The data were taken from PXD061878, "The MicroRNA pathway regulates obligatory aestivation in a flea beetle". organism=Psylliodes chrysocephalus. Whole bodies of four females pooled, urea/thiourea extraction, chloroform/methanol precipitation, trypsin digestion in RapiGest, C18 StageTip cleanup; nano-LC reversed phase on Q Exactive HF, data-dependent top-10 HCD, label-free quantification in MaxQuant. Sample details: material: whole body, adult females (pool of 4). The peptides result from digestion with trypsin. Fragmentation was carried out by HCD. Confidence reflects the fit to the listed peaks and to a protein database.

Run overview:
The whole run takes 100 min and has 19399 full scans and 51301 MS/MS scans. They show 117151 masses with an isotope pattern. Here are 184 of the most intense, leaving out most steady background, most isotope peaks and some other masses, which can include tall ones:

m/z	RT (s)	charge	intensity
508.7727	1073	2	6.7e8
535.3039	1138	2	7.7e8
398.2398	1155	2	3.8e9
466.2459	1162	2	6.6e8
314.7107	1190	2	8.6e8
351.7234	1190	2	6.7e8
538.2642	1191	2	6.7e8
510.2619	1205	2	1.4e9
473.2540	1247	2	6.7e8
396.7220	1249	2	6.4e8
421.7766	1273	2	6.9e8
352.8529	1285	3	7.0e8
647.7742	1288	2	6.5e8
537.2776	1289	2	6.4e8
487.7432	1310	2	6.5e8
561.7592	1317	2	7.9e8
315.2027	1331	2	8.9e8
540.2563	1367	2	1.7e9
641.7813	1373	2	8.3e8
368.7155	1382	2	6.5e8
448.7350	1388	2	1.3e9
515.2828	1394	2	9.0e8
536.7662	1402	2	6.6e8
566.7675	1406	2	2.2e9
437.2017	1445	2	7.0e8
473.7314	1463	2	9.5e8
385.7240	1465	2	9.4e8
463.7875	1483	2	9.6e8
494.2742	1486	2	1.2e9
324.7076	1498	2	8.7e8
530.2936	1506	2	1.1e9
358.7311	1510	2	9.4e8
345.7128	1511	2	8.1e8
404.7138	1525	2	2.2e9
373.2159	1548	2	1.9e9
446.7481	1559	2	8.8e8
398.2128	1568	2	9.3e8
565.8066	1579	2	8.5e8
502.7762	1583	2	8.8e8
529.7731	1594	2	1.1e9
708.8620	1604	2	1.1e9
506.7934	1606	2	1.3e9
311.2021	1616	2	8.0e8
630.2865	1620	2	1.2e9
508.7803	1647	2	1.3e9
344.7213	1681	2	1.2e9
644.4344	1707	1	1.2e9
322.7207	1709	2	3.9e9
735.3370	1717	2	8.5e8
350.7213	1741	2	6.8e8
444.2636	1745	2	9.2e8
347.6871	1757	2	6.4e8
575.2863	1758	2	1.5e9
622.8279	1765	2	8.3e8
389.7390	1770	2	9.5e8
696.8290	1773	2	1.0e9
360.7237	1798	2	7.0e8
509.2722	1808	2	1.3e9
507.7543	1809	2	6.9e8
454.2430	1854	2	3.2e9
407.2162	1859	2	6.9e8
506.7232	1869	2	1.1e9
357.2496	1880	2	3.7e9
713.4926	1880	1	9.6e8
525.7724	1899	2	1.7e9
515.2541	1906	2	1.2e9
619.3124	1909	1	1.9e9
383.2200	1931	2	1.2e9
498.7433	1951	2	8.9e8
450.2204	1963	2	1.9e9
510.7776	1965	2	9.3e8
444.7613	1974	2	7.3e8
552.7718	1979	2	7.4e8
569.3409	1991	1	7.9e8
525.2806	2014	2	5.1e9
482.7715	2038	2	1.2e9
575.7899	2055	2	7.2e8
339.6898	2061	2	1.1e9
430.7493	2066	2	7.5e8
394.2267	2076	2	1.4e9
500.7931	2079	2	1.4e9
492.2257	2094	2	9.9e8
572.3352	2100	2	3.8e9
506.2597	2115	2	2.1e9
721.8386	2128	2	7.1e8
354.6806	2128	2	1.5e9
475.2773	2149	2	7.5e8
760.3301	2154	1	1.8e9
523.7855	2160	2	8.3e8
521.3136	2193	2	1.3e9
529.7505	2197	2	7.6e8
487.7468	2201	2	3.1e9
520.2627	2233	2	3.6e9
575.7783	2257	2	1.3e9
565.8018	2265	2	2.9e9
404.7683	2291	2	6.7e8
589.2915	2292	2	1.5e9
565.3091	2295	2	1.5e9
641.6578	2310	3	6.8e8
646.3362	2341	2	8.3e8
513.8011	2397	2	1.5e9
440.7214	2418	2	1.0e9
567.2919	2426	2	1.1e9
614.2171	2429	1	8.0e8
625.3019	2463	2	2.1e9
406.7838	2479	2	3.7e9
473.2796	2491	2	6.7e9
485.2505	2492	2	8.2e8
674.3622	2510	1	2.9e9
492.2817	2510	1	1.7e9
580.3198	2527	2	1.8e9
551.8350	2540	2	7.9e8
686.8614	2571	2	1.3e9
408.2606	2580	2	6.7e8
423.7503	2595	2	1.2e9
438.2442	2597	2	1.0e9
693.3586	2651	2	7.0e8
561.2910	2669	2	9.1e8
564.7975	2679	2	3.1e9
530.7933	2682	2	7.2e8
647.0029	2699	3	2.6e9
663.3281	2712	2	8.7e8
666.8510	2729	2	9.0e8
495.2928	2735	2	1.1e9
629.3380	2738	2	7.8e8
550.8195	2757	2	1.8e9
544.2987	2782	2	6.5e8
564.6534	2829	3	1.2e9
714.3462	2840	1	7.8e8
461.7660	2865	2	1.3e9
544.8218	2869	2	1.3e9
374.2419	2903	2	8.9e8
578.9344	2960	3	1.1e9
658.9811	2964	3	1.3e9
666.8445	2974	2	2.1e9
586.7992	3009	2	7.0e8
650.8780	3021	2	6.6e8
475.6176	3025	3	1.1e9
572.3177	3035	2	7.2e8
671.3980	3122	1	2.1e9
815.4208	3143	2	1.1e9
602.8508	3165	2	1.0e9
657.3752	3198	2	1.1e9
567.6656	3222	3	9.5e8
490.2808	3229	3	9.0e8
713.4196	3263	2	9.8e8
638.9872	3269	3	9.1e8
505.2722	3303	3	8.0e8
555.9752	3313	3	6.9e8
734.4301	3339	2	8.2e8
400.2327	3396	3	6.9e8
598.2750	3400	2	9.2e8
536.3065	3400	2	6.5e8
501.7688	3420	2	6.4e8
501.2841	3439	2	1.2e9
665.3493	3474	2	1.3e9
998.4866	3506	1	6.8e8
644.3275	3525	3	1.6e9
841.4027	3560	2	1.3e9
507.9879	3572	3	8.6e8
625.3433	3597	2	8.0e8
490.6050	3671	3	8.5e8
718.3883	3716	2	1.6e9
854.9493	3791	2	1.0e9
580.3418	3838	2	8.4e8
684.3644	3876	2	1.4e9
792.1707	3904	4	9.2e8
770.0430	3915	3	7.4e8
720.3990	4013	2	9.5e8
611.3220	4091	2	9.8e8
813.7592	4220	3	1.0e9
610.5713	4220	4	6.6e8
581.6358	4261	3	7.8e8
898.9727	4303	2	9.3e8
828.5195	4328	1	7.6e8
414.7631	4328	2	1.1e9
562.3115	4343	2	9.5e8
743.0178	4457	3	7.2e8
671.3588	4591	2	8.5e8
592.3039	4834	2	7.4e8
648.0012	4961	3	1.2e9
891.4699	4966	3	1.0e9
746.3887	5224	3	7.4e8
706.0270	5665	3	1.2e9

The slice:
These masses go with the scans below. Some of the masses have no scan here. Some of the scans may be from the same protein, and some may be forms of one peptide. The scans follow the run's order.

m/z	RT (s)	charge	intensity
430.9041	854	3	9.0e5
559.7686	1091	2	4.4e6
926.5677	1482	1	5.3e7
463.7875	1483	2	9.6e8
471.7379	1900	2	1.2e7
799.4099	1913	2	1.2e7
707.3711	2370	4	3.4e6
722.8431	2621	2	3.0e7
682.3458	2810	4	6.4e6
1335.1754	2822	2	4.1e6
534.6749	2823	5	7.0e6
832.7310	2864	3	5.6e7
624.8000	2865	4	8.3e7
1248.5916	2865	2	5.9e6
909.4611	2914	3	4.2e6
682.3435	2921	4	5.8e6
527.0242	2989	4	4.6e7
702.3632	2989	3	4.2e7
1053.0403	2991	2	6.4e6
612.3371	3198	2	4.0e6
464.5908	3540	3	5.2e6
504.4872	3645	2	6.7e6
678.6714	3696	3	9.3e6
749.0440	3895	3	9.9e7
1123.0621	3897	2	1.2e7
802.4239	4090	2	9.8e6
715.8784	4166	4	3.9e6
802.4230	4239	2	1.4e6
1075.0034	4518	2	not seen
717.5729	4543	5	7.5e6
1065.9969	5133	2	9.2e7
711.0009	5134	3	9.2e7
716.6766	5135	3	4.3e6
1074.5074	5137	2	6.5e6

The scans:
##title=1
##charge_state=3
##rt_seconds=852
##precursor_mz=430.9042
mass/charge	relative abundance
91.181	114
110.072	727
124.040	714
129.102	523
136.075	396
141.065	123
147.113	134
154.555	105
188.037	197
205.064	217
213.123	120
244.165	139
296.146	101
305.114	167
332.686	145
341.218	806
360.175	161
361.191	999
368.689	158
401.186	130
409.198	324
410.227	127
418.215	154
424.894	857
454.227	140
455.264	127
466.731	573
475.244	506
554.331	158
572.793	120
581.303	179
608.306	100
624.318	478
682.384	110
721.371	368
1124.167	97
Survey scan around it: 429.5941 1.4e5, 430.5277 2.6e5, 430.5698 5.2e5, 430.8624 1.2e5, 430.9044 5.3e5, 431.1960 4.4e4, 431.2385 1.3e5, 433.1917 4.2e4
Assigned peaks: 147.113 = y1 +K, 244.165 = y2 +P, 341.218 = y3 +P, 455.264 = y4 +N, 554.331 = y5 +V, 682.384 = y6 +Q, 410.227 = y7^2 +H, 581.303 = y10^2 +ENV, 608.306 = b5, 368.689 = b6^2 +Q, 475.244 = b8^2 +VN, 129.102 = y1-H2O, 572.793 = y10-NH3^2, 454.227 = b4-NH3, 296.146 = b5-NH3^2, 360.175 = b6-NH3^2, 466.731 = b8-NH3^2, 424.894 = prec-NH3^3, 110.072 = imm(H)
Sequence: KENVHQVNPPK selected as M+1
How sure: 0.99

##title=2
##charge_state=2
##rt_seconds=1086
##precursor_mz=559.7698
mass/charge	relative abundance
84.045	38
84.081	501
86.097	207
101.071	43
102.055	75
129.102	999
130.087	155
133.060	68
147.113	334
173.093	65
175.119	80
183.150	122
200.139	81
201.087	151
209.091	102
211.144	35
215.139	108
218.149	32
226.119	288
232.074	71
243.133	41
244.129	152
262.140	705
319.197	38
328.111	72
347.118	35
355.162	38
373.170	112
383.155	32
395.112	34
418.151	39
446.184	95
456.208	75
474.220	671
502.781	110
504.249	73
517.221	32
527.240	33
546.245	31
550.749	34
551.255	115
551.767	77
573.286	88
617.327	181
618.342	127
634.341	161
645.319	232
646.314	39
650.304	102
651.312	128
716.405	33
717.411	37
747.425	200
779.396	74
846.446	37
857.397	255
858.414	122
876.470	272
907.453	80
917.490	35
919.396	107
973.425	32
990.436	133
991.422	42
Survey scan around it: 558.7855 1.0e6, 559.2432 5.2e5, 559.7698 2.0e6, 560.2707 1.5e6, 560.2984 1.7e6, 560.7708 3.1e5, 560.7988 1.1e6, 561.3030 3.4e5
Assigned peaks: 147.113 = y1 +K, 262.140 = y2 +D, 474.220 = y4 +PD, 573.286 = y5 +V, 919.396 = y7 +C(+57.02)W, 990.436 = y8 +A, 200.139 = b2 +KA, 546.245 = b4 +C(+57.02)W, 645.319 = b5 +V, 857.397 = b7 +PD, 129.102 = y1-H2O, 130.087 = y1-NH3, 244.129 = y2-H2O, 456.208 = y4-H2O, 551.255 = prec-NH3^2, 328.111 = int(PDD), 418.151 = int(AC(+57.02)W), 446.184 = int(C(+57.02)WV), 517.221 = int(AC(+57.02)WV), 84.081 = imm(K-NH3)
Sequence: KAC(+57.02)WVPDDK
How sure: 0.99

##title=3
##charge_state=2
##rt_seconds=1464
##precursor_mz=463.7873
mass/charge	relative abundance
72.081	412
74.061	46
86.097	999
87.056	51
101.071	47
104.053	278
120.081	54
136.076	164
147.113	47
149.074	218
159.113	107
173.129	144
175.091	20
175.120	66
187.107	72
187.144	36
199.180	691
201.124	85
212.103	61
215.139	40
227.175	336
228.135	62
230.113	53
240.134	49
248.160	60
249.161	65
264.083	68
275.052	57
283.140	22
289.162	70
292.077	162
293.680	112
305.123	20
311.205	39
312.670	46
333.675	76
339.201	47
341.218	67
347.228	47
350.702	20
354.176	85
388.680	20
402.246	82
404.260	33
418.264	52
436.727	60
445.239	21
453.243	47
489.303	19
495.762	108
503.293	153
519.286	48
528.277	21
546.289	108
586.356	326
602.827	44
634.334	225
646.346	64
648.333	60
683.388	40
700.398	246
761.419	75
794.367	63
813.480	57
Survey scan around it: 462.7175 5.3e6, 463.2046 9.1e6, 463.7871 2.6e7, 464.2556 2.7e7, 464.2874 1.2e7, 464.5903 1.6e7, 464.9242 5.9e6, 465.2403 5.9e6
Assigned peaks: 147.113 = y1 +K, 248.160 = y2 +T, 347.228 = y3 +V, 418.264 = y4 +A, 489.303 = y5 +A, 586.356 = y6 +P, 293.680 = y6^2, 700.398 = y7 +N, 350.702 = y7^2, 813.480 = y8 +L, 227.175 = b2 +IL, 341.218 = b3 +N, 201.124 = y4-NH3^2, 199.180 = a2, 212.103 = int(NP), 228.135 = int(LN), 240.134 = int(PAA), 283.140 = int(NPA), 339.201 = int(PAAV), 354.176 = int(NPAA), 72.081 = imm(V), 74.061 = imm(T), 86.097 = imm(L/I), 87.056 = imm(N)
Sequence: ILNPAAVTK
How sure: 0.99
Probable co-eluting peptide: VSLTTQLEDTKR, 3+, precursor 464.26. Ions: 175.120 = y1, 187.107 = b2, 404.260 = y3, 519.286 = y4, 648.333 = y5, 761.419 = y6

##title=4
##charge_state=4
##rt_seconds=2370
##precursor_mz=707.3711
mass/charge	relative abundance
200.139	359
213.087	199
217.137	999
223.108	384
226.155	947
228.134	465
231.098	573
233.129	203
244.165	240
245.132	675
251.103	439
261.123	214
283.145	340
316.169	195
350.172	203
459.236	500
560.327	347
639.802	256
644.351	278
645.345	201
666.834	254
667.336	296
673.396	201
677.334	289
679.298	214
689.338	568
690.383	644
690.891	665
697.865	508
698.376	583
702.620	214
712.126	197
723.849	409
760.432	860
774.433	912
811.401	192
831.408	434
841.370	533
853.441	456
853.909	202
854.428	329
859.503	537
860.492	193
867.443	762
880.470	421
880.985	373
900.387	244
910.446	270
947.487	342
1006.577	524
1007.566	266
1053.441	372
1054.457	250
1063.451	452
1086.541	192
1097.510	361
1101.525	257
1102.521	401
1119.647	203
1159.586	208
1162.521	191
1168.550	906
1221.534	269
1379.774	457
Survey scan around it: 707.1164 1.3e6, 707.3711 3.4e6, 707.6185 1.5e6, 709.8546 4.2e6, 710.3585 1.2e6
Assigned peaks: 673.396 = y5, 760.432 = y6 +S, 859.503 = y7 +V, 1006.577 = y8 +F, 1119.647 = y9 +L, 560.327 = y9^2, 1379.774 = y11 +PY, 690.383 = y11^2, 774.433 = y13^2 +PA, 880.470 = y15^2 +PD, 811.401 = y21^3, 867.443 = y23^3 +PA, 226.155 = b2 +PK, 639.802 = b12^2, 723.849 = b14^2 +PA, 853.909 = b16^2 +PY, 910.446 = b17^2 +L, 689.338 = b19^3 +FV, 702.620 = prec-H2O^4, 690.891 = y11^2 13C
Sequence: PKPAKQEGDDPDPAPYLFVSLEQKR selected as M+1
How sure: 0.90

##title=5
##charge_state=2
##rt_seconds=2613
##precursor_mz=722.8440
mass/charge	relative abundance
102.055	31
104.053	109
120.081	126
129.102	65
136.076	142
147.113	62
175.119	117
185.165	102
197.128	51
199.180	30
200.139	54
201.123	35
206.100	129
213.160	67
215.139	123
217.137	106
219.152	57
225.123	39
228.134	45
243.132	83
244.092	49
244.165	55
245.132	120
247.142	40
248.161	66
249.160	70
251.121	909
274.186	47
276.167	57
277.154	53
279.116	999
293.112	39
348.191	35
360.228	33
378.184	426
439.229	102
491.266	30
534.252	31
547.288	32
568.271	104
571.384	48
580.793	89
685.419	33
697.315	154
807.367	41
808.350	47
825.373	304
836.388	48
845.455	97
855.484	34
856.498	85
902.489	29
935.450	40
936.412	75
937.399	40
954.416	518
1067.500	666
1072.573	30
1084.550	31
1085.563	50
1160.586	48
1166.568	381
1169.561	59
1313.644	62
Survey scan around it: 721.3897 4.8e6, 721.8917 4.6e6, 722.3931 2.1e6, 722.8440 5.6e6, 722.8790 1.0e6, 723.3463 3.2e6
Assigned peaks: 175.119 = y1 +R, 276.167 = y2 +T, 439.229 = y3 +Y, 568.271 = y4 +E, 697.315 = y5 +E, 825.373 = y6 +Q, 954.416 = y7 +E, 1067.500 = y8 +L, 534.252 = y8^2, 1166.568 = y9 +V, 1313.644 = y10 +F, 279.116 = b2 +MF, 378.184 = b3 +V, 491.266 = b4 +L, 807.367 = y6-H2O, 808.350 = y6-NH3, 936.412 = y7-H2O, 251.121 = a2, 185.165 = int(VL-CO), 213.160 = int(VL), 215.139 = int(LE-CO), 225.123 = int(LE-H2O), 243.132 = int(LE), 247.142 = int(FV), 293.112 = int(EY), 360.228 = int(FVL), 102.055 = imm(E), 104.053 = imm(M), 120.081 = imm(F), 136.076 = imm(Y)
Sequence: MFVLEQEEYTR
How sure: 0.99

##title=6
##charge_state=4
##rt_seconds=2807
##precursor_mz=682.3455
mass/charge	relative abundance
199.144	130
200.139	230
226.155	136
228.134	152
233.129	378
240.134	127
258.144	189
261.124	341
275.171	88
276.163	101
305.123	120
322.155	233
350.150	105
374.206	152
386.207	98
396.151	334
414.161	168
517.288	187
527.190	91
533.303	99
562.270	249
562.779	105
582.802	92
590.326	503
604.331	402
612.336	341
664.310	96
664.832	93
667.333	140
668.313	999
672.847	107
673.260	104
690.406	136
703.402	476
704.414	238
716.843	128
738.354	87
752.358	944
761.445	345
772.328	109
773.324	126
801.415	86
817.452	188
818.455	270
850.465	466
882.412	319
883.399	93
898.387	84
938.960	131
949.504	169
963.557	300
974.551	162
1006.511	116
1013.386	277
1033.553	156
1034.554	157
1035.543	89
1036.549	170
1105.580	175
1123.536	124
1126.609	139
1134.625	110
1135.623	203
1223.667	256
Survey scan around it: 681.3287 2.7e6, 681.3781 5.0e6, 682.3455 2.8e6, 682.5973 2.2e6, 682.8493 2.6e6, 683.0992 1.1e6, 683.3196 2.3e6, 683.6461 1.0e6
Assigned peaks: no assignments
Sequence: no confident match

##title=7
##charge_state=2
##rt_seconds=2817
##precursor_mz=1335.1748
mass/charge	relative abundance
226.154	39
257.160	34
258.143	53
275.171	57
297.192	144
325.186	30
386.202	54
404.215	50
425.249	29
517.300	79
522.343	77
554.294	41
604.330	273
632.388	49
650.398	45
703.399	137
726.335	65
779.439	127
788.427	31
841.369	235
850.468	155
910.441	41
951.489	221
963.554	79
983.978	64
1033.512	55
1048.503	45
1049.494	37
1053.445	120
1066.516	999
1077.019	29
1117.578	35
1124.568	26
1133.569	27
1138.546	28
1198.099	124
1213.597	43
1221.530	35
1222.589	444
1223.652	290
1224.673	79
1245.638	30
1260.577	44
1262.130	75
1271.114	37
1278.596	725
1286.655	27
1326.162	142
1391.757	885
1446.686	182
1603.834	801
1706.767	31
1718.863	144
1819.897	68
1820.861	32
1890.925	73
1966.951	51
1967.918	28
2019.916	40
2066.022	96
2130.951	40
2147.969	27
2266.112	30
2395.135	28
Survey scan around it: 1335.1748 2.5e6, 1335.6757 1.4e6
Assigned peaks: 275.171 = y2 +QK, 404.215 = y3 +E, 517.300 = y4 +L, 604.330 = y5 +S, 703.399 = y6 +V, 850.468 = y7 +F, 963.554 = y8 +L, 1223.652 = y10 +PY, 1391.757 = y12 +PA, 1603.834 = y14 +PD, 1718.863 = y15 +D, 1890.925 = y17 +GD, 2019.916 = y18 +E, 1138.546 = y20^2 +KQ, 1222.589 = y22^2 +PA, 1286.655 = y23^2 +K, 226.154 = b2 +PK, 522.343 = b5 +PAK, 650.398 = b6 +Q, 779.439 = b7 +E, 951.489 = b9 +GD, 1066.516 = b10 +D, 1278.596 = b12 +PD, 1446.686 = b14 +PA, 1819.897 = b17 +PYL, 910.441 = b17^2, 1966.951 = b18 +F, 983.978 = b18^2, 2066.022 = b19 +V, 1033.512 = b19^2, 1077.019 = b20^2 +S, 2266.112 = b21 +L, 1133.569 = b21^2, 1198.099 = b22^2 +E, 1262.130 = b23^2 +Q, 257.160 = y2-H2O, 258.143 = y2-NH3, 386.202 = y3-H2O, 2130.951 = y19-NH3, 1213.597 = y22-H2O^2, 632.388 = b6-H2O, 1048.503 = b10-H2O, 1049.494 = b10-NH3, 1260.577 = b12-H2O, 1124.568 = b21-H2O^2, 1326.162 = prec-H2O^2, 297.192 = int(KPA), 425.249 = int(PAKQ), 554.294 = int(PAKQE)
Sequence: PKPAKQEGDDPDPAPYLFVSLEQK
How sure: 0.99

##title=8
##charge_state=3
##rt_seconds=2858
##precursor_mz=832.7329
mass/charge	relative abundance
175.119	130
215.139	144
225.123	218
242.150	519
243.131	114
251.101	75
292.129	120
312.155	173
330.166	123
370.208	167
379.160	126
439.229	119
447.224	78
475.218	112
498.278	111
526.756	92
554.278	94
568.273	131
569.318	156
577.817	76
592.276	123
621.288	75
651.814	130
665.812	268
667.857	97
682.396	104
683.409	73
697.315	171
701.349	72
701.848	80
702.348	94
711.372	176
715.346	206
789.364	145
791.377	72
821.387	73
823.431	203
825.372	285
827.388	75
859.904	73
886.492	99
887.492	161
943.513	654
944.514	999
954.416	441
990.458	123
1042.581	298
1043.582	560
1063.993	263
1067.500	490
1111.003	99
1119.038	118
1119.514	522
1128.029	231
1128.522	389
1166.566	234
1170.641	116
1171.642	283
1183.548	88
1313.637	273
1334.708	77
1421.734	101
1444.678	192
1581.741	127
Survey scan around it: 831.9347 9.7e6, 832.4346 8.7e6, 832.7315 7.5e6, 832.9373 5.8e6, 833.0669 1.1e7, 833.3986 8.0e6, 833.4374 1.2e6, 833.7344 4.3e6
Compared with scan 5, the neutral mass is about 1051.50 Da heavier. The peaks in common include that scan's y3, y4, y5, y6, y7, y8, y9 and y10.
Assigned peaks: 175.119 = y1 +R, 439.229 = y3 +YT, 568.273 = y4 +E, 697.315 = y5 +E, 825.372 = y6 +Q, 954.416 = y7 +E, 1067.500 = y8 +L, 1166.566 = y9 +V, 1313.637 = y10 +F, 1444.678 = y11 +M, 1581.741 = y12 +H, 791.377 = y12^2, 859.904 = y13^2 +H, 990.458 = y15^2 +FN, 1063.993 = y16^2 +F, 1128.029 = y17^2 +Q, 242.150 = b2 +LQ, 370.208 = b3 +Q, 526.756 = b8^2, 1183.548 = b9 +M, 592.276 = b9^2, 665.812 = b10^2 +F, 715.346 = b11^2 +V, 1111.003 = b17^2, 1119.514 = y17-NH3^2, 225.123 = b2-NH3, 1128.522 = y17^2 13C
Sequence: LQQFFNHHMFVLEQEEYTR
How sure: 0.99
Probable co-eluting peptide: ELSYQVGGFIASHVR, 2+, precursor 831.93. Ions: 330.166 = b3, 498.278 = y4, 569.318 = y5, 621.288 = b5, 682.396 = y6, 886.492 = y8, 943.513 = y9, 1042.581 = y10, 1170.641 = y11

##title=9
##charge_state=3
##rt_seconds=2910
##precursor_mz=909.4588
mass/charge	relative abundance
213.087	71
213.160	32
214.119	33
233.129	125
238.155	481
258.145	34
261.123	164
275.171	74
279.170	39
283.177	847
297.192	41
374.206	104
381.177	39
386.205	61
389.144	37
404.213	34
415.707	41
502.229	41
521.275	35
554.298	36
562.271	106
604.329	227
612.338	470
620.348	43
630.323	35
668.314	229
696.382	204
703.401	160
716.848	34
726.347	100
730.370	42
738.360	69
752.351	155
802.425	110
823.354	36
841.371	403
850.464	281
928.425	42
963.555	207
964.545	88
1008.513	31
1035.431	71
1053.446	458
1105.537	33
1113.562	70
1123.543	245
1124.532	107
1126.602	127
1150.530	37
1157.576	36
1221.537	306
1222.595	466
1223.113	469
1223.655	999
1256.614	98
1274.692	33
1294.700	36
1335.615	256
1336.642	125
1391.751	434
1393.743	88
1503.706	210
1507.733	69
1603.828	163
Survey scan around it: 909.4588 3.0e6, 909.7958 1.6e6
Against scan 7, the neutral mass is about 57.02 Da heavier. The peaks in common include that scan's y5, y6, y7, y8, y10, y12, y14 and y22^2. Moved by the same mass: that scan's b2 to 283.177, b9 to 1008.513, b10 to 1123.543, b12 to 1335.615, b14 to 1503.706.
Assigned peaks: 275.171 = y2 +QK, 404.213 = y3 +E, 604.329 = y5 +SL, 703.401 = y6 +V, 850.464 = y7 +F, 963.555 = y8 +L, 1126.602 = y9 +Y, 1223.655 = y10 +P, 612.338 = y10^2, 1294.700 = y11 +A, 1391.751 = y12 +P, 696.382 = y12^2, 1603.828 = y14 +PD, 802.425 = y14^2, 1222.595 = y22^2, 283.177 = b2 +(+57.02)-PK, 1008.513 = b9, 1123.543 = b10 +D, 562.271 = b10^2, 1335.615 = b12 +PD, 668.314 = b12^2, 716.848 = b13^2 +P, 1503.706 = b14 +A, 752.351 = b14^2, 1105.537 = b20^2, 258.145 = y2-NH3, 386.205 = y3-H2O, 213.087 = int(DP), 233.129 = int(PY-CO), 261.123 = int(PY), 297.192 = int(KPA), 374.206 = int(PYL), 381.177 = int(PDPA), 521.275 = int(PYLF)
Sequence: (+57.02)-PKPAKQEGDDPDPAPYLFVSLEQK
How sure: 0.60
Other possibilities: PK(+57.02)PAKQEGDDPDPAPYLFVSLEQK (confidence 0.10)

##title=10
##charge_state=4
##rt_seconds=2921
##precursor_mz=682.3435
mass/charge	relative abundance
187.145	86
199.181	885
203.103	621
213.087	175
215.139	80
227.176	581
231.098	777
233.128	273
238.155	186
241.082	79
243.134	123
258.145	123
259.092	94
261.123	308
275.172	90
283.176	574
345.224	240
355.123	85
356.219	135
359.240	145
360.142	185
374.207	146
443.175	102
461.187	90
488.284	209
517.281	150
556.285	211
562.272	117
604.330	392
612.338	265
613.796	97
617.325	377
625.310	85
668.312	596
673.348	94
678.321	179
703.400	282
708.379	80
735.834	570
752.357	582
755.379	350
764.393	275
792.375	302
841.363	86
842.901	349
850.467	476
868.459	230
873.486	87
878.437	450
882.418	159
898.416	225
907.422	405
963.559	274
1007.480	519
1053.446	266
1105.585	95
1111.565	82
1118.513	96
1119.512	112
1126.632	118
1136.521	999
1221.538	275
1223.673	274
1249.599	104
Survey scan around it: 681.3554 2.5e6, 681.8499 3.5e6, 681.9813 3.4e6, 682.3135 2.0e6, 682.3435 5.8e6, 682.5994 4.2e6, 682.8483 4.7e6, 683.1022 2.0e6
Assigned peaks: 275.172 = y2 +QK, 604.330 = y5 +SLE, 703.400 = y6 +V, 850.467 = y7 +F, 963.559 = y8 +L, 1223.673 = y10 +PY, 612.338 = y10^2, 283.176 = b2 +(+57.02)-PK, 562.272 = b10^2, 668.312 = b12^2 +PD, 752.357 = b14^2 +PA, 882.418 = b16^2 +PY, 258.145 = y2-NH3, 792.375 = b15-NH3^2, 374.207 = int(PYL)
Sequence: (+57.02)-PKPAKQEGDDPDPAPYLFVSLEQK
How sure: 0.25
Other possibilities: PK(+57.02)PAKQEGDDPDPAPYLFVSLEQK (confidence 0.10)

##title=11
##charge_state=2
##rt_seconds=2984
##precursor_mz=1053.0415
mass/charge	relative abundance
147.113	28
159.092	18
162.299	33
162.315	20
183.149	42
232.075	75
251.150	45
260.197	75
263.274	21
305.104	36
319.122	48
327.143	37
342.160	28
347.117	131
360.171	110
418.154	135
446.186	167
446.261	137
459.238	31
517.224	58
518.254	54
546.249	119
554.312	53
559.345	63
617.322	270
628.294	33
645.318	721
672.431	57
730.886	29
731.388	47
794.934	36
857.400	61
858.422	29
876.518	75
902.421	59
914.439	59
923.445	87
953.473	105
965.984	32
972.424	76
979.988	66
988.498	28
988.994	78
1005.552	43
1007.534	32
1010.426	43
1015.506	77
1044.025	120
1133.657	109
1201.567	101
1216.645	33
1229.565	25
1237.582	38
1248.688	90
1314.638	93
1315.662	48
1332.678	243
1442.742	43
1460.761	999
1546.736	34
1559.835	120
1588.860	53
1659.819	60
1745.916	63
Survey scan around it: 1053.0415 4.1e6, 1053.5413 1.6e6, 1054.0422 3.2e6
Against scan 2, this peptide measures about 986.54 Da heavier. Shared peaks include scan 2's b4, b5, b7 and y1. Moved by the same mass: that scan's y2 to 1248.688 (y11 here), y4 to 1460.761 (y13 here), y5 to 1559.835 (y14 here).
Assigned peaks: 147.113 = y1 +K, 260.197 = y2 +I, 446.261 = y4 +GE, 559.345 = y5 +L, 672.431 = y6 +L, 876.518 = y8 +GF, 1005.552 = y9 +E, 1133.657 = y10 +K, 1248.688 = y11 +D, 1460.761 = y13 +PD, 730.886 = y13^2, 1559.835 = y14 +V, 1745.916 = y15 +W, 953.473 = y16^2 +C(+57.02), 988.994 = y17^2 +A, 360.171 = b3 +KAC(+57.02), 546.249 = b4 +W, 645.318 = b5 +V, 857.400 = b7 +PD, 972.424 = b8 +D, 1229.565 = b10 +KE, 1546.736 = b13 +GFL, 1659.819 = b14 +L, 923.445 = b16^2 +GE, 979.988 = b17^2 +I, 1442.742 = y13-H2O, 342.160 = b3-H2O, 628.294 = b5-NH3, 914.439 = b16-H2O^2, 518.254 = a4, 617.322 = a5, 1201.567 = a10, 1044.025 = prec-H2O^2, 232.075 = int(AC(+57.02)), 319.122 = int(C(+57.02)W-CO), 347.117 = int(C(+57.02)W), 418.154 = int(AC(+57.02)W), 446.186 = int(C(+57.02)WV), 517.224 = int(AC(+57.02)WV), 159.092 = imm(W), 731.388 = y13^2 13C
Sequence: KAC(+57.02)WVPDDKEGFLLGEIK
How sure: 0.99

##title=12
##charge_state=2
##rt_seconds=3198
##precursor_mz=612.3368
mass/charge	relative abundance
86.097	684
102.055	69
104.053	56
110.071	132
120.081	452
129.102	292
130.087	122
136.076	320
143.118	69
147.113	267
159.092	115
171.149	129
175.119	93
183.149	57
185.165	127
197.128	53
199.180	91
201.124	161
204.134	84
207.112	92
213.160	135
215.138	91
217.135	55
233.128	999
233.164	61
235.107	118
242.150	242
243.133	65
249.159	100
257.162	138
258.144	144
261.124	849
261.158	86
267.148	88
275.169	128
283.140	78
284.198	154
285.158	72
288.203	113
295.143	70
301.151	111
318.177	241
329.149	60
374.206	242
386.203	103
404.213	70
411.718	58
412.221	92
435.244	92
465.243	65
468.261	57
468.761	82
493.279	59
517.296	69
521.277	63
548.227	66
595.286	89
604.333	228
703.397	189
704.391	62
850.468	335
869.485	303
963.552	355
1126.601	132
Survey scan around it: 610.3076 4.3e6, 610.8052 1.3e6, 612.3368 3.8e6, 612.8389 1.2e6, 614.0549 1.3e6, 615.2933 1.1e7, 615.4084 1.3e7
Against scan 7, this peptide measures about 1445.68 Da lighter. Shared peaks include that scan's y2, y3, y4, y5, y6, y7 and y8. Moved by the same mass: that scan's b18 to 521.277 (b4 here).
Assigned peaks: 147.113 = y1 +K, 275.169 = y2 +Q, 404.213 = y3 +E, 517.296 = y4 +L, 604.333 = y5 +S, 703.397 = y6 +V, 850.468 = y7 +F, 963.552 = y8 +L, 1126.601 = y9 +Y, 261.124 = b2 +PY, 374.206 = b3 +L, 521.277 = b4 +F, 129.102 = y1-H2O, 130.087 = y1-NH3, 257.162 = y2-H2O, 258.144 = y2-NH3, 386.203 = y3-H2O, 233.128 = a2, 493.279 = a4, 201.124 = int(SL), 215.138 = int(LE-CO), 233.164 = int(LF-CO), 243.133 = int(LE), 261.158 = int(LF), 86.097 = imm(L/I), 102.055 = imm(E), 120.081 = imm(F), 136.076 = imm(Y)
Sequence: PYLFVSLEQK
How sure: 0.99

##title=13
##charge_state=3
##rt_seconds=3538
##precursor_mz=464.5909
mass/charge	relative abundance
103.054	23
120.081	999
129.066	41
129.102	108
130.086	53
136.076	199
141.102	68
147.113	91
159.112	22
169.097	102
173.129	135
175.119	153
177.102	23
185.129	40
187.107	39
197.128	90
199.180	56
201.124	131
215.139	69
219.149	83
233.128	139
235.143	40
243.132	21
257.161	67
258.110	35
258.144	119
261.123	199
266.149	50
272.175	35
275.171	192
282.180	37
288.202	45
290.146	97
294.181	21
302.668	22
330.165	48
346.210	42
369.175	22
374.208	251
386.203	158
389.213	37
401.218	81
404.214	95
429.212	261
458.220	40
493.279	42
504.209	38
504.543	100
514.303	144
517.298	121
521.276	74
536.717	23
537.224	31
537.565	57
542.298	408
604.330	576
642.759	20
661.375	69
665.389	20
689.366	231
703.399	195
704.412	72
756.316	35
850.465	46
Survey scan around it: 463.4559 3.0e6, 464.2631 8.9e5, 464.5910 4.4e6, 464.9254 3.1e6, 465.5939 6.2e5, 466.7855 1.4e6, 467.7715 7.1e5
Relative to scan 12, the neutral mass is about 168.09 Da heavier. The peaks in common include that scan's y1, y2, y3, y4, y5, y6 and y7. Shifted by that mass: scan 12's b2 to 429.212 (b4 here), b3 to 542.298 (b5 here), b4 to 689.366 (b6 here).
Assigned peaks: 147.113 = y1 +K, 275.171 = y2 +Q, 404.214 = y3 +E, 517.298 = y4 +L, 604.330 = y5 +S, 302.668 = y5^2, 703.399 = y6 +V, 850.465 = y7 +F, 169.097 = b2 +PA, 266.149 = b3 +P, 429.212 = b4 +Y, 542.298 = b5 +L, 689.366 = b6 +F, 129.102 = y1-H2O, 130.086 = y1-NH3, 257.161 = y2-H2O, 258.144 = y2-NH3, 386.203 = y3-H2O, 141.102 = a2, 401.218 = a4, 514.303 = a5, 661.375 = a6, 159.112 = int(VS-CO), 173.129 = int(SL-CO), 187.107 = int(VS), 201.124 = int(SL), 215.139 = int(LE-CO), 233.128 = int(PY-CO), 243.132 = int(LE), 258.110 = int(EQ), 261.123 = int(PY), 330.165 = int(SLE), 374.208 = int(PYL), 521.276 = int(PYLF), 120.081 = imm(F), 136.076 = imm(Y)
Sequence: PAPYLFVSLEQK
How sure: 0.99

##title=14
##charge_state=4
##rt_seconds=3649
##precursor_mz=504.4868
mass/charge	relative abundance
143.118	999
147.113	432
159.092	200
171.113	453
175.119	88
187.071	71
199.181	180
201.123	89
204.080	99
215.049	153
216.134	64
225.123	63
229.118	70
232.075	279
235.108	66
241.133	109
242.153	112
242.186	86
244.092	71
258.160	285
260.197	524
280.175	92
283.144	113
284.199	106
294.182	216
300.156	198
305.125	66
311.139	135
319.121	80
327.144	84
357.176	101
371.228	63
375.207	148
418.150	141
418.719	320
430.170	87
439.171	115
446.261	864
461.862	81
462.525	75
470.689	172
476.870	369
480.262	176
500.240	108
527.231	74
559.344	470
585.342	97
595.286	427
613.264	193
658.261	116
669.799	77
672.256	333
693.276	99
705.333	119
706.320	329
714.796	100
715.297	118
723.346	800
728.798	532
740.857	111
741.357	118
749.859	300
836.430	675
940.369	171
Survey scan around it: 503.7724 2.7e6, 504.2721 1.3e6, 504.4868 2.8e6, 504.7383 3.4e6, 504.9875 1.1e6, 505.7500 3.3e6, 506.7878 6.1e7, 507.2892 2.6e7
Compared with scan 11, this peptide measures about 90.15 Da lighter. Shared peaks include that scan's y1, y2, y4 and y5.
Assigned peaks: 147.113 = y1 +K, 260.197 = y2 +I, 446.261 = y4 +GE, 559.344 = y5 +L, 280.175 = y5^2, 749.859 = y13^2, 500.240 = y13^3, 595.286 = y15^3 +WV, 232.075 = b2 +AC(+57.02), 418.150 = b3 +W, 672.256 = b11^2, 728.798 = b12^2 +L, 242.186 = y2-H2O, 371.228 = y3-H2O, 740.857 = y13-H2O^2, 204.080 = a2, 284.199 = int(LLG), 300.156 = int(LGE), 159.092 = imm(W), 741.357 = y13-H2O^2 13C
Sequence: AC(+57.02)WVPDDKEGFLLGEIK plus a calcium ion in place of two protons (+37.947 Da), site not determined
How sure: 0.90

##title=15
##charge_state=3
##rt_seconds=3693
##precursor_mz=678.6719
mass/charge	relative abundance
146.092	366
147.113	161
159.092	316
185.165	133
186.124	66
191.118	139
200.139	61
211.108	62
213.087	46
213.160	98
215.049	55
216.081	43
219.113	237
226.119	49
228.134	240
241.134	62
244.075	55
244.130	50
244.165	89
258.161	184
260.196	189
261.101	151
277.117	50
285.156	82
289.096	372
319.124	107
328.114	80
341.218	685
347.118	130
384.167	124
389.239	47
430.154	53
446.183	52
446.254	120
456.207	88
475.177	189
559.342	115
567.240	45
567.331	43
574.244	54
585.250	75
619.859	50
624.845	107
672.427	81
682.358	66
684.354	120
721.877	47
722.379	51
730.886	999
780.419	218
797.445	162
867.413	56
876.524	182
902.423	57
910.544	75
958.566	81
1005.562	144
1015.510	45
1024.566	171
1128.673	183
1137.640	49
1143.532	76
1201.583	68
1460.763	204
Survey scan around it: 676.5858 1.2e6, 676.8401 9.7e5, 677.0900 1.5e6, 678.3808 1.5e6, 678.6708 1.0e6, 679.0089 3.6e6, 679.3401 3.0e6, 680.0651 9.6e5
Against scan 14, the neutral mass is about 19.08 Da heavier. Shared peaks include that scan's y1, y2 and y5.
Assigned peaks: 147.113 = y1 +K, 260.196 = y2 +I, 389.239 = y3 +E, 559.342 = y5 +LG, 672.427 = y6 +L, 876.524 = y8 +GF, 1005.562 = y9 +E, 567.331 = y10^2 +K, 624.845 = y11^2 +D, 682.358 = y12^2 +D, 1460.763 = y13 +P, 730.886 = y13^2, 780.419 = y14^2 +V, 289.096 = b2 +(+57.02)-AC(+57.02), 475.177 = b3 +W, 574.244 = b4 +V, 721.877 = y13-H2O^2, 261.101 = a2, 213.087 = int(PD), 244.130 = int(DK), 319.124 = int(C(+57.02)W-CO), 328.114 = int(PDD), 347.118 = int(C(+57.02)W), 446.183 = int(C(+57.02)WV), 456.207 = int(PDDK), 585.250 = int(PDDKE), 159.092 = imm(W), 722.379 = y13-H2O^2 13C
Sequence: (+57.02)-AC(+57.02)WVPDDKEGFLLGEIK
How sure: 0.90

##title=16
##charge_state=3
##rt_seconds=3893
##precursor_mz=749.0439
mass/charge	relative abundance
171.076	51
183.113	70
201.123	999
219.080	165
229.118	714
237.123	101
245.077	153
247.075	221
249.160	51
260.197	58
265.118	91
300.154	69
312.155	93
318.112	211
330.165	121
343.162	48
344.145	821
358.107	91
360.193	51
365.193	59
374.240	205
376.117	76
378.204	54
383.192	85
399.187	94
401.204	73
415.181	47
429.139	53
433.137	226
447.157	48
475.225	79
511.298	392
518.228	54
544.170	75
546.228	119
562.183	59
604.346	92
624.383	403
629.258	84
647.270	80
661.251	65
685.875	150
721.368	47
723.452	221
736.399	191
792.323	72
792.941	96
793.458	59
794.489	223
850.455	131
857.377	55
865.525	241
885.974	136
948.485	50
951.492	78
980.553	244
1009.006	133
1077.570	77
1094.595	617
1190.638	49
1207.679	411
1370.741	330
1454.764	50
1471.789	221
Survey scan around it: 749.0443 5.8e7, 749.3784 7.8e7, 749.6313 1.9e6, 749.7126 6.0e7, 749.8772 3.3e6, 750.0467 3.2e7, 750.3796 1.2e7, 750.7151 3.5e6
Assigned peaks: 260.197 = y2 +LK, 374.240 = y3 +N, 511.298 = y4 +H, 624.383 = y5 +L, 723.452 = y6 +V, 794.489 = y7 +A, 865.525 = y8 +A, 980.553 = y9 +D, 1094.595 = y10 +N, 1207.679 = y11 +L, 604.346 = y11^2, 1370.741 = y12 +Y, 685.875 = y12^2, 1471.789 = y13 +T, 736.399 = y13^2, 792.941 = y14^2 +L, 850.455 = y15^2 +D, 885.974 = y16^2 +A, 951.492 = y17^2 +M, 1009.006 = y18^2 +D, 229.118 = b2 +VE, 344.145 = b3 +D, 546.228 = b5 +MA, 661.251 = b6 +D, 1077.570 = y10-NH3, 1454.764 = y13-NH3, 857.377 = b8-H2O, 201.123 = a2, 518.228 = a5, 219.080 = int(DM-CO), 237.123 = int(TY-CO), 245.077 = int(ED), 247.075 = int(DM), 265.118 = int(TY), 300.154 = int(ADL), 312.155 = int(DLT-H2O), 318.112 = int(DMA), 330.165 = int(DLT), 343.162 = int(LND), 358.107 = int(EDM-H2O), 360.193 = int(LTY-H2O), 365.193 = int(LHN), 376.117 = int(EDM), 378.204 = int(LTY), 401.204 = int(ADLT), 433.137 = int(DMAD), 447.157 = int(EDMA)
Sequence: VEDMADLTYLNDAAVLHNLK
How sure: 0.99

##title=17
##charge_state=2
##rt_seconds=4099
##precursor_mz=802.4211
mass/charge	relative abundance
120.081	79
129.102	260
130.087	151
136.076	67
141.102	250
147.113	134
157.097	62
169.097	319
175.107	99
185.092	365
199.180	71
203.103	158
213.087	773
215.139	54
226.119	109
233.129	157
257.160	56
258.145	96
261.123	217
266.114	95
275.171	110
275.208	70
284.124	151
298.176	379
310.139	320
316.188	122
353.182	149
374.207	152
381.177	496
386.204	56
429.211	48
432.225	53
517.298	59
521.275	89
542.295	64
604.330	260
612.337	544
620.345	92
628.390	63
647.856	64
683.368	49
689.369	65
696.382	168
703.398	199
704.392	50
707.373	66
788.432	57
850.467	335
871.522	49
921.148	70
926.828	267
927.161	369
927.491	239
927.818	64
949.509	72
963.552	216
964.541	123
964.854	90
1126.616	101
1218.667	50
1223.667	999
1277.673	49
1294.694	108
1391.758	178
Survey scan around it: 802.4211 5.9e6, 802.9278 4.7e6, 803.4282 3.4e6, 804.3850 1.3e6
Compared with scan 13, this peptide measures about 212.08 Da heavier. Shared peaks include that scan's y1, y2, y4, y5, y6 and y7. Shifted by that mass: that scan's b2 to 381.177 (b4 here).
Assigned peaks: 147.113 = y1 +K, 275.171 = y2 +Q, 517.298 = y4 +LE, 604.330 = y5 +S, 703.398 = y6 +V, 850.467 = y7 +F, 963.552 = y8 +L, 1126.616 = y9 +Y, 1223.667 = y10 +P, 612.337 = y10^2, 1294.694 = y11 +A, 647.856 = y11^2, 1391.758 = y12 +P, 696.382 = y12^2, 213.087 = b2 +PD, 310.139 = b3 +P, 381.177 = b4 +A, 129.102 = y1-H2O, 130.087 = y1-NH3, 257.160 = y2-H2O, 258.145 = y2-NH3, 386.204 = y3-H2O, 1277.673 = y11-NH3, 185.092 = a2, 353.182 = a4, 141.102 = int(PA-CO), 169.097 = int(PA), 233.129 = int(PY-CO), 261.123 = int(PY), 284.124 = int(DPA), 374.207 = int(PYL), 429.211 = int(PAPY), 521.275 = int(PYLF), 542.295 = int(PAPYL), 620.345 = int(PYLFV), 689.369 = int(PAPYLF), 707.373 = int(PYLFVS), 120.081 = imm(F), 136.076 = imm(Y)
Sequence: PDPAPYLFVSLEQK
How sure: 0.99

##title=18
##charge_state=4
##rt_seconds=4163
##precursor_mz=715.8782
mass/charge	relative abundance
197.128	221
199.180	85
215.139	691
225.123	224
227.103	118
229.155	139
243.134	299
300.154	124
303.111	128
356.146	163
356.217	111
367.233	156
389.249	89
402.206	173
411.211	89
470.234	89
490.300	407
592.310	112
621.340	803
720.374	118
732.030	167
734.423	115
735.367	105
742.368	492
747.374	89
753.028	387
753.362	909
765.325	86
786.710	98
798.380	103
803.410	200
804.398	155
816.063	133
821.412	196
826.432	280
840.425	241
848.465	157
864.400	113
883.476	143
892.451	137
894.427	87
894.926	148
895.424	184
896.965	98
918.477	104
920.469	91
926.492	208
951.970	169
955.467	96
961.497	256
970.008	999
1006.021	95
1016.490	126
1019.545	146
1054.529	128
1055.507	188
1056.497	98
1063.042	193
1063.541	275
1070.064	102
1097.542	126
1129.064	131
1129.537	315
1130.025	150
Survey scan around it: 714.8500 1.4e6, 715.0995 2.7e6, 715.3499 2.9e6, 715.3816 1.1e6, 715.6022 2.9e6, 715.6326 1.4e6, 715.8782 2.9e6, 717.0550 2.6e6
Assigned peaks: 389.249 = y3 +TLR, 490.300 = y4 +T, 621.340 = y5 +M, 734.423 = y6 +L, 848.465 = y7 +N, 826.432 = y13^2, 926.492 = y15^2 +SL, 970.008 = y16^2 +S, 1019.545 = y17^2 +V, 1070.064 = y18^2 +T, 592.310 = b6, 720.374 = b7 +Q, 821.412 = b8 +T, 411.211 = b8^2, 892.451 = b16^2, 1006.021 = b18^2 +LN, 1063.042 = b19^2 +N, 961.497 = y16-NH3^2, 803.410 = b8-H2O, 804.398 = b8-NH3, 402.206 = b8-H2O^2, 1054.529 = b19-NH3^2, 470.234 = int(QLNN), 1063.541 = b19^2 13C
Sequence: TKGSAFQTVSSLYREQLNNLMTTLR selected as M+2
How sure: 0.99

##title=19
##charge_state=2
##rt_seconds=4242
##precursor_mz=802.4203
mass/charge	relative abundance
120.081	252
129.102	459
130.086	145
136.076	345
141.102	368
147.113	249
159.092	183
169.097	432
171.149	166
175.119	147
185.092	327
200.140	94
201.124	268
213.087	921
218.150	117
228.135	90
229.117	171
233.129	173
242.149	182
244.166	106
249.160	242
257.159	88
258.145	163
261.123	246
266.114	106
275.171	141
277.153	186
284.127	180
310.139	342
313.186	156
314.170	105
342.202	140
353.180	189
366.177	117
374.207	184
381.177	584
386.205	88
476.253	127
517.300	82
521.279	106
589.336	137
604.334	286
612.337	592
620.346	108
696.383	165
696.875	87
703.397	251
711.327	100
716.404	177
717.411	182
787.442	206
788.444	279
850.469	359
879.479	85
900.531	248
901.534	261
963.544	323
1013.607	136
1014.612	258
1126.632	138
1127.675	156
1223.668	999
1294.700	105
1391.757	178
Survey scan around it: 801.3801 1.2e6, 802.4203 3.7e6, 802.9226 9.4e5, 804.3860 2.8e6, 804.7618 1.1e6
Same precursor as scan 17, but 2 min later. The peaks in common include that scan's y6, y7, y8, y10, y10^2, y11, y12 and y12^2.
Assigned peaks: 147.113 = y1 +K, 275.171 = y2 +Q, 517.300 = y4 +LE, 604.334 = y5 +S, 703.397 = y6 +V, 850.469 = y7 +F, 963.544 = y8 +L, 1223.668 = y10 +PY, 612.337 = y10^2, 1294.700 = y11 +A, 1391.757 = y12 +P, 696.383 = y12^2, 213.087 = b2 +PD, 310.139 = b3 +P, 381.177 = b4 +A, 129.102 = y1-H2O, 130.086 = y1-NH3, 257.159 = y2-H2O, 258.145 = y2-NH3, 386.205 = y3-H2O, 185.092 = a2, 353.180 = a4, 141.102 = int(PA-CO), 169.097 = int(PA), 201.124 = int(SL), 233.129 = int(PY-CO), 249.160 = int(YL-CO), 261.123 = int(PY), 277.153 = int(YL), 374.207 = int(PYL), 521.279 = int(PYLF), 620.346 = int(PYLFV), 120.081 = imm(F), 136.076 = imm(Y)
Sequence: PDPAPYLFVSLEQK
How sure: 0.99

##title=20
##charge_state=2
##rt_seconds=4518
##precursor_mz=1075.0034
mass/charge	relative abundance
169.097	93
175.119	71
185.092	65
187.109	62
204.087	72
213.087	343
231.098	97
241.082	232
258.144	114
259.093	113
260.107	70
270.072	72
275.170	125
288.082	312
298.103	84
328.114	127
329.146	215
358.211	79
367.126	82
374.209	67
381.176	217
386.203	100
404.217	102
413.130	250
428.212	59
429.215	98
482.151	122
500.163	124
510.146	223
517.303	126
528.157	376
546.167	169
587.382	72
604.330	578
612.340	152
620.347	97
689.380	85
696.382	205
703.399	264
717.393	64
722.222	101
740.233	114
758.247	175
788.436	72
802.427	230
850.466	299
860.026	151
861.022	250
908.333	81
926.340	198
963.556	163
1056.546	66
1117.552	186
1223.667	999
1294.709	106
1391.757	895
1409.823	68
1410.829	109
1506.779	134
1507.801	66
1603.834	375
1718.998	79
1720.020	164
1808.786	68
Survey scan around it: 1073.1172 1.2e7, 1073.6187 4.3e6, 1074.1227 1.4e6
Against scan 7, the neutral mass is about 520.34 Da lighter. Shared peaks include that scan's y4, y5, y6, y7, y8, y10, y12 and y14. Shifted by that mass: scan 7's b7 to 259.093 (b2 here), b10 to 546.167 (b5 here), b12 to 758.247 (b7 here), b14 to 926.340 (b9 here).
Assigned peaks: 275.170 = y2 +QK, 404.217 = y3 +E, 517.303 = y4 +L, 604.330 = y5 +S, 703.399 = y6 +V, 850.466 = y7 +F, 963.556 = y8 +L, 1223.667 = y10 +PY, 612.340 = y10^2, 1294.709 = y11 +A, 1391.757 = y12 +P, 696.382 = y12^2, 1506.779 = y13 +D, 1603.834 = y14 +P, 802.427 = y14^2, 259.093 = b2 +Q(+0.98)E, 546.167 = b5 +GDD, 758.247 = b7 +PD, 926.340 = b9 +PA, 258.144 = y2-NH3, 386.203 = y3-H2O, 241.082 = b2-H2O, 298.103 = b3-H2O, 413.130 = b4-H2O, 528.157 = b5-H2O, 740.233 = b7-H2O, 908.333 = b9-H2O, 231.098 = a2, 169.097 = int(PA), 185.092 = int(DP-CO), 187.109 = int(VS), 213.087 = int(DP), 288.082 = int(GDD), 328.114 = int(DDP), 374.209 = int(PYL), 381.176 = int(PDPA), 429.215 = int(PAPY), 620.347 = int(PYLFV)
Sequence: Q(+0.98)EGDDPDPAPYLFVSLEQK
How sure: 0.99

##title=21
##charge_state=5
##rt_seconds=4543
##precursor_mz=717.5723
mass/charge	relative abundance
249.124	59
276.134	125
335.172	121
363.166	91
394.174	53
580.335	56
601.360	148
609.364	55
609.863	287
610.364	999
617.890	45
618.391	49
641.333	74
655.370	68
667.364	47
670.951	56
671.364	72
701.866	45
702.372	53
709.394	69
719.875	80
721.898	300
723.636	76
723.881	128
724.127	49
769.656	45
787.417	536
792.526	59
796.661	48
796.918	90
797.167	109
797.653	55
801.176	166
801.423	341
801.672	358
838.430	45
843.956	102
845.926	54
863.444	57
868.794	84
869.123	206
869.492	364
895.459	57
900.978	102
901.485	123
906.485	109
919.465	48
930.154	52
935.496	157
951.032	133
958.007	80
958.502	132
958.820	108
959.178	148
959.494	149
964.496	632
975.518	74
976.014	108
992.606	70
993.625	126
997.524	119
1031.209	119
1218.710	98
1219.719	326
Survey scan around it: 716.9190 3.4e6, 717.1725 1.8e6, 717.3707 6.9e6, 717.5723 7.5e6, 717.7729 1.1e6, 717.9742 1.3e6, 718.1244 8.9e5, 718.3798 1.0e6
Assigned peaks: 655.370 = y5, 671.364 = y11^2, 721.898 = y12^2 +T, 787.417 = y13^2 +M, 843.956 = y14^2 +L, 900.978 = y15^2 +N, 958.007 = y16^2 +N, 868.794 = y21^3, 906.485 = y22^3 +L, 935.496 = y23^3 +S, 964.496 = y24^3 +S, 997.524 = y25^3 +V, 1031.209 = y26^3 +T, 363.166 = b4, 335.172 = a4, 869.123 = y21^3 13C, 901.485 = y15^2 13C, 958.502 = y16^2 13C
Sequence: GSAFQTVSSLYREQLNNLMTTLRSTQPHFVR selected as M+2
How sure: 0.80
Other possibilities: GSAFQTVSSLYREQLN(+0.98)NLMTTLRSTQPHFVR selected as M+1 (confidence 0.05)

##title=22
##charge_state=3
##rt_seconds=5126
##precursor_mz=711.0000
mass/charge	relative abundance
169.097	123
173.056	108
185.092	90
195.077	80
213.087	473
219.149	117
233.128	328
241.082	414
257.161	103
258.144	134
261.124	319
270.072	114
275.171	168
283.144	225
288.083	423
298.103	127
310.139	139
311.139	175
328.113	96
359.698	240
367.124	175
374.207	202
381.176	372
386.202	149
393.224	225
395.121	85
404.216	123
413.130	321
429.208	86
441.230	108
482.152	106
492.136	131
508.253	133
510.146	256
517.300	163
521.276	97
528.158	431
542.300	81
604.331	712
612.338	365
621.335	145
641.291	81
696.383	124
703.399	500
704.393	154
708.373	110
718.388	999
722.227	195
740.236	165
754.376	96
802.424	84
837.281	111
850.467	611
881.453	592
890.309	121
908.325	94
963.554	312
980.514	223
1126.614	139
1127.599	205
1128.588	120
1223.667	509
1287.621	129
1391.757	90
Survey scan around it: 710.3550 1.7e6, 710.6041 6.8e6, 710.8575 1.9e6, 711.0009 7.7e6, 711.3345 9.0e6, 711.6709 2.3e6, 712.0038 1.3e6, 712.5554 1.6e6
Relative to scan 20, this peptide measures about 18.01 Da lighter. The peaks in common include that scan's y6, y7, y8, y10, y10^2, y12, y12^2 and y14^2. Moved by the same mass: scan 20's b2 to 241.082, b5 to 528.158, b7 to 740.236, b9 to 908.325.
Assigned peaks: 275.171 = y2 +QK, 404.216 = y3 +E, 517.300 = y4 +L, 604.331 = y5 +S, 703.399 = y6 +V, 850.467 = y7 +F, 963.554 = y8 +L, 1126.614 = y9 +Y, 1223.667 = y10 +P, 612.338 = y10^2, 1391.757 = y12 +PA, 696.383 = y12^2, 802.424 = y14^2 +PD, 241.082 = b2 +(-17.03)-QE, 298.103 = b3 +G, 413.130 = b4 +D, 528.158 = b5 +D, 740.236 = b7 +PD, 908.325 = b9 +PA, 257.161 = y2-H2O, 258.144 = y2-NH3, 386.202 = y3-H2O, 395.121 = b4-H2O, 510.146 = b5-H2O, 722.227 = b7-H2O, 890.309 = b9-H2O, 213.087 = a2, 169.097 = int(PA), 173.056 = int(GD), 233.128 = int(PY-CO), 261.124 = int(PY), 288.083 = int(GDD), 310.139 = int(PDP), 328.113 = int(DDP), 374.207 = int(PYL), 381.176 = int(PDPA), 521.276 = int(PYLF), 542.300 = int(PAPYL), 641.291 = int(PDPAPY)
Sequence: (-17.03)-QEGDDPDPAPYLFVSLEQK
How sure: 0.99

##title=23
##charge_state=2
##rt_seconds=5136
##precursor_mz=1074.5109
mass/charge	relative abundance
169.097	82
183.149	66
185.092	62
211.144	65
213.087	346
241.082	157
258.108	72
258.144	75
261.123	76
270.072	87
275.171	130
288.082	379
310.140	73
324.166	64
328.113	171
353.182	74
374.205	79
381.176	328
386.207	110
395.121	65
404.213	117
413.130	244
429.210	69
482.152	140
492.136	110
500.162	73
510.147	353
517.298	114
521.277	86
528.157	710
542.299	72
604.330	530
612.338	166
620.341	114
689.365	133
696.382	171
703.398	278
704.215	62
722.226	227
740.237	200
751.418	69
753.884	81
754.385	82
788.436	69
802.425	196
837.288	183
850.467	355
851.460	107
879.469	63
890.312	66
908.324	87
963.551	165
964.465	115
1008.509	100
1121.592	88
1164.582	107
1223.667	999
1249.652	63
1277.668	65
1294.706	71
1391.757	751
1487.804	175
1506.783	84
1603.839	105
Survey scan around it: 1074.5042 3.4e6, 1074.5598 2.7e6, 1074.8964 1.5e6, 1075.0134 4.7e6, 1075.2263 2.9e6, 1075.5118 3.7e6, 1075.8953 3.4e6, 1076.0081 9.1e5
Compared with scan 20, the neutral mass is about 0.99 Da lighter. The peaks in common include scan 20's y10, y10^2, y11, y12, y12^2, y13, y14 and y14^2. Moved by the same mass: scan 20's b2 to 258.108.
Assigned peaks: 275.171 = y2 +QK, 404.213 = y3 +E, 517.298 = y4 +L, 604.330 = y5 +S, 703.398 = y6 +V, 850.467 = y7 +F, 963.551 = y8 +L, 1223.667 = y10 +PY, 612.338 = y10^2, 1294.706 = y11 +A, 1391.757 = y12 +P, 696.382 = y12^2, 1506.783 = y13 +D, 1603.839 = y14 +P, 802.425 = y14^2, 258.108 = b2 +QE, 258.144 = y2-NH3, 386.207 = y3-H2O, 1277.668 = y11-NH3, 241.082 = b2-NH3, 413.130 = b4-NH3, 528.157 = b5-NH3, 740.237 = b7-NH3, 837.288 = b8-NH3, 908.324 = b9-NH3, 169.097 = int(PA), 185.092 = int(DP-CO), 213.087 = int(DP), 261.123 = int(PY), 288.082 = int(GDD), 310.140 = int(PDP), 328.113 = int(DDP), 374.205 = int(PYL), 381.176 = int(PDPA), 429.210 = int(PAPY), 521.277 = int(PYLF), 542.299 = int(PAPYL), 620.341 = int(PYLFV), 689.365 = int(PAPYLF)
Sequence: QEGDDPDPAPYLFVSLEQK
How sure: 0.99

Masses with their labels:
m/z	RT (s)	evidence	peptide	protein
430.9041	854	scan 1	KENVHQVNPPK selected as M+1	a variant or close relative of Myosin heavy chain, muscle (A0A9P0CBR1)
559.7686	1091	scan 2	KAC(+57.02)WVPDDK	Myosin heavy chain, muscle (A0A9P0CBR1)
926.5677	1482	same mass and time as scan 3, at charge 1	ILNPAAVTK	a variant or close relative of Myosin heavy chain, muscle (A0A9P0CBR1)
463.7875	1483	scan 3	ILNPAAVTK	a variant or close relative of Myosin heavy chain, muscle (A0A9P0CBR1)
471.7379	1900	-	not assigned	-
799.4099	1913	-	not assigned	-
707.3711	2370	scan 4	PKPAKQEGDDPDPAPYLFVSLEQKR selected as M+1	Myosin heavy chain, muscle (A0A9P0CBR1)
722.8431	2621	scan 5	MFVLEQEEYTR	a variant or close relative of Myosin heavy chain, muscle (A0A9P0CBR1)
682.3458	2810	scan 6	not assigned	-
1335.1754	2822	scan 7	PKPAKQEGDDPDPAPYLFVSLEQK	Myosin heavy chain, muscle (A0A9P0CBR1)
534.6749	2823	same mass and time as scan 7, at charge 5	PKPAKQEGDDPDPAPYLFVSLEQK	Myosin heavy chain, muscle (A0A9P0CBR1)
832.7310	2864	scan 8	LQQFFNHHMFVLEQEEYTR	a variant or close relative of Myosin heavy chain, muscle (A0A9P0CBR1)
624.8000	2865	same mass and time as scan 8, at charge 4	LQQFFNHHMFVLEQEEYTR	a variant or close relative of Myosin heavy chain, muscle (A0A9P0CBR1)
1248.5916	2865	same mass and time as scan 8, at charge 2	LQQFFNHHMFVLEQEEYTR	a variant or close relative of Myosin heavy chain, muscle (A0A9P0CBR1)
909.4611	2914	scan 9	(+57.02)-PKPAKQEGDDPDPAPYLFVSLEQK (uncertain)	Myosin heavy chain, muscle (A0A9P0CBR1), if the peptide is right
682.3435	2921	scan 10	(+57.02)-PKPAKQEGDDPDPAPYLFVSLEQK (only a guess)	Myosin heavy chain, muscle (A0A9P0CBR1), if the peptide is right
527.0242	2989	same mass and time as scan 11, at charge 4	KAC(+57.02)WVPDDKEGFLLGEIK	Myosin heavy chain, muscle (A0A9P0CBR1)
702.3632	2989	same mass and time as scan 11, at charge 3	KAC(+57.02)WVPDDKEGFLLGEIK	Myosin heavy chain, muscle (A0A9P0CBR1)
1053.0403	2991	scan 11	KAC(+57.02)WVPDDKEGFLLGEIK	Myosin heavy chain, muscle (A0A9P0CBR1)
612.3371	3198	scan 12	PYLFVSLEQK	Myosin heavy chain, muscle (A0A9P0CBR1)
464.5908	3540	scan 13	PAPYLFVSLEQK	Myosin heavy chain, muscle (A0A9P0CBR1)
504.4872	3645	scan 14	AC(+57.02)WVPDDKEGFLLGEIK, carrying a calcium ion in place of two protons (+37.947 Da) at an undetermined site	Myosin heavy chain, muscle (A0A9P0CBR1)
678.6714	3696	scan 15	(+57.02)-AC(+57.02)WVPDDKEGFLLGEIK	Myosin heavy chain, muscle (A0A9P0CBR1)
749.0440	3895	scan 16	VEDMADLTYLNDAAVLHNLK	a variant or close relative of Myosin heavy chain, muscle (A0A9P0CBR1)
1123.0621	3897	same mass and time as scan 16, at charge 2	VEDMADLTYLNDAAVLHNLK	a variant or close relative of Myosin heavy chain, muscle (A0A9P0CBR1)
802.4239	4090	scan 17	PDPAPYLFVSLEQK	Myosin heavy chain, muscle (A0A9P0CBR1)
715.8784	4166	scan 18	TKGSAFQTVSSLYREQLNNLMTTLR selected as M+2	a variant or close relative of Myosin heavy chain, muscle (A0A9P0CBR1)
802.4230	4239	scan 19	PDPAPYLFVSLEQK	Myosin heavy chain, muscle (A0A9P0CBR1)
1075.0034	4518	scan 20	Q(+0.98)EGDDPDPAPYLFVSLEQK	Myosin heavy chain, muscle (A0A9P0CBR1)
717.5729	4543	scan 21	GSAFQTVSSLYREQLNNLMTTLRSTQPHFVR selected as M+2 (uncertain)	a variant or close relative of Myosin heavy chain, muscle (A0A9P0CBR1)
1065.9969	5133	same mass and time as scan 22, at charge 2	(-17.03)-QEGDDPDPAPYLFVSLEQK	Myosin heavy chain, muscle (A0A9P0CBR1)
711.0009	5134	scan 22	(-17.03)-QEGDDPDPAPYLFVSLEQK	Myosin heavy chain, muscle (A0A9P0CBR1)
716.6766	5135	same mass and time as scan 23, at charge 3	QEGDDPDPAPYLFVSLEQK	Myosin heavy chain, muscle (A0A9P0CBR1)
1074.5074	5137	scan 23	QEGDDPDPAPYLFVSLEQK	Myosin heavy chain, muscle (A0A9P0CBR1)

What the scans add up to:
- Scans 1, 2, 3, 4, 5, 7, 8, 11, 12, 13, 14, 15, 16, 17, 18, 19, 20, 21, 22 and 23: 16 peptides of Myosin heavy chain, muscle (PSYICH_LOCUS1747, A0A9P0CBR1) or of its close relatives. Scans 9 and 10 may belong here too.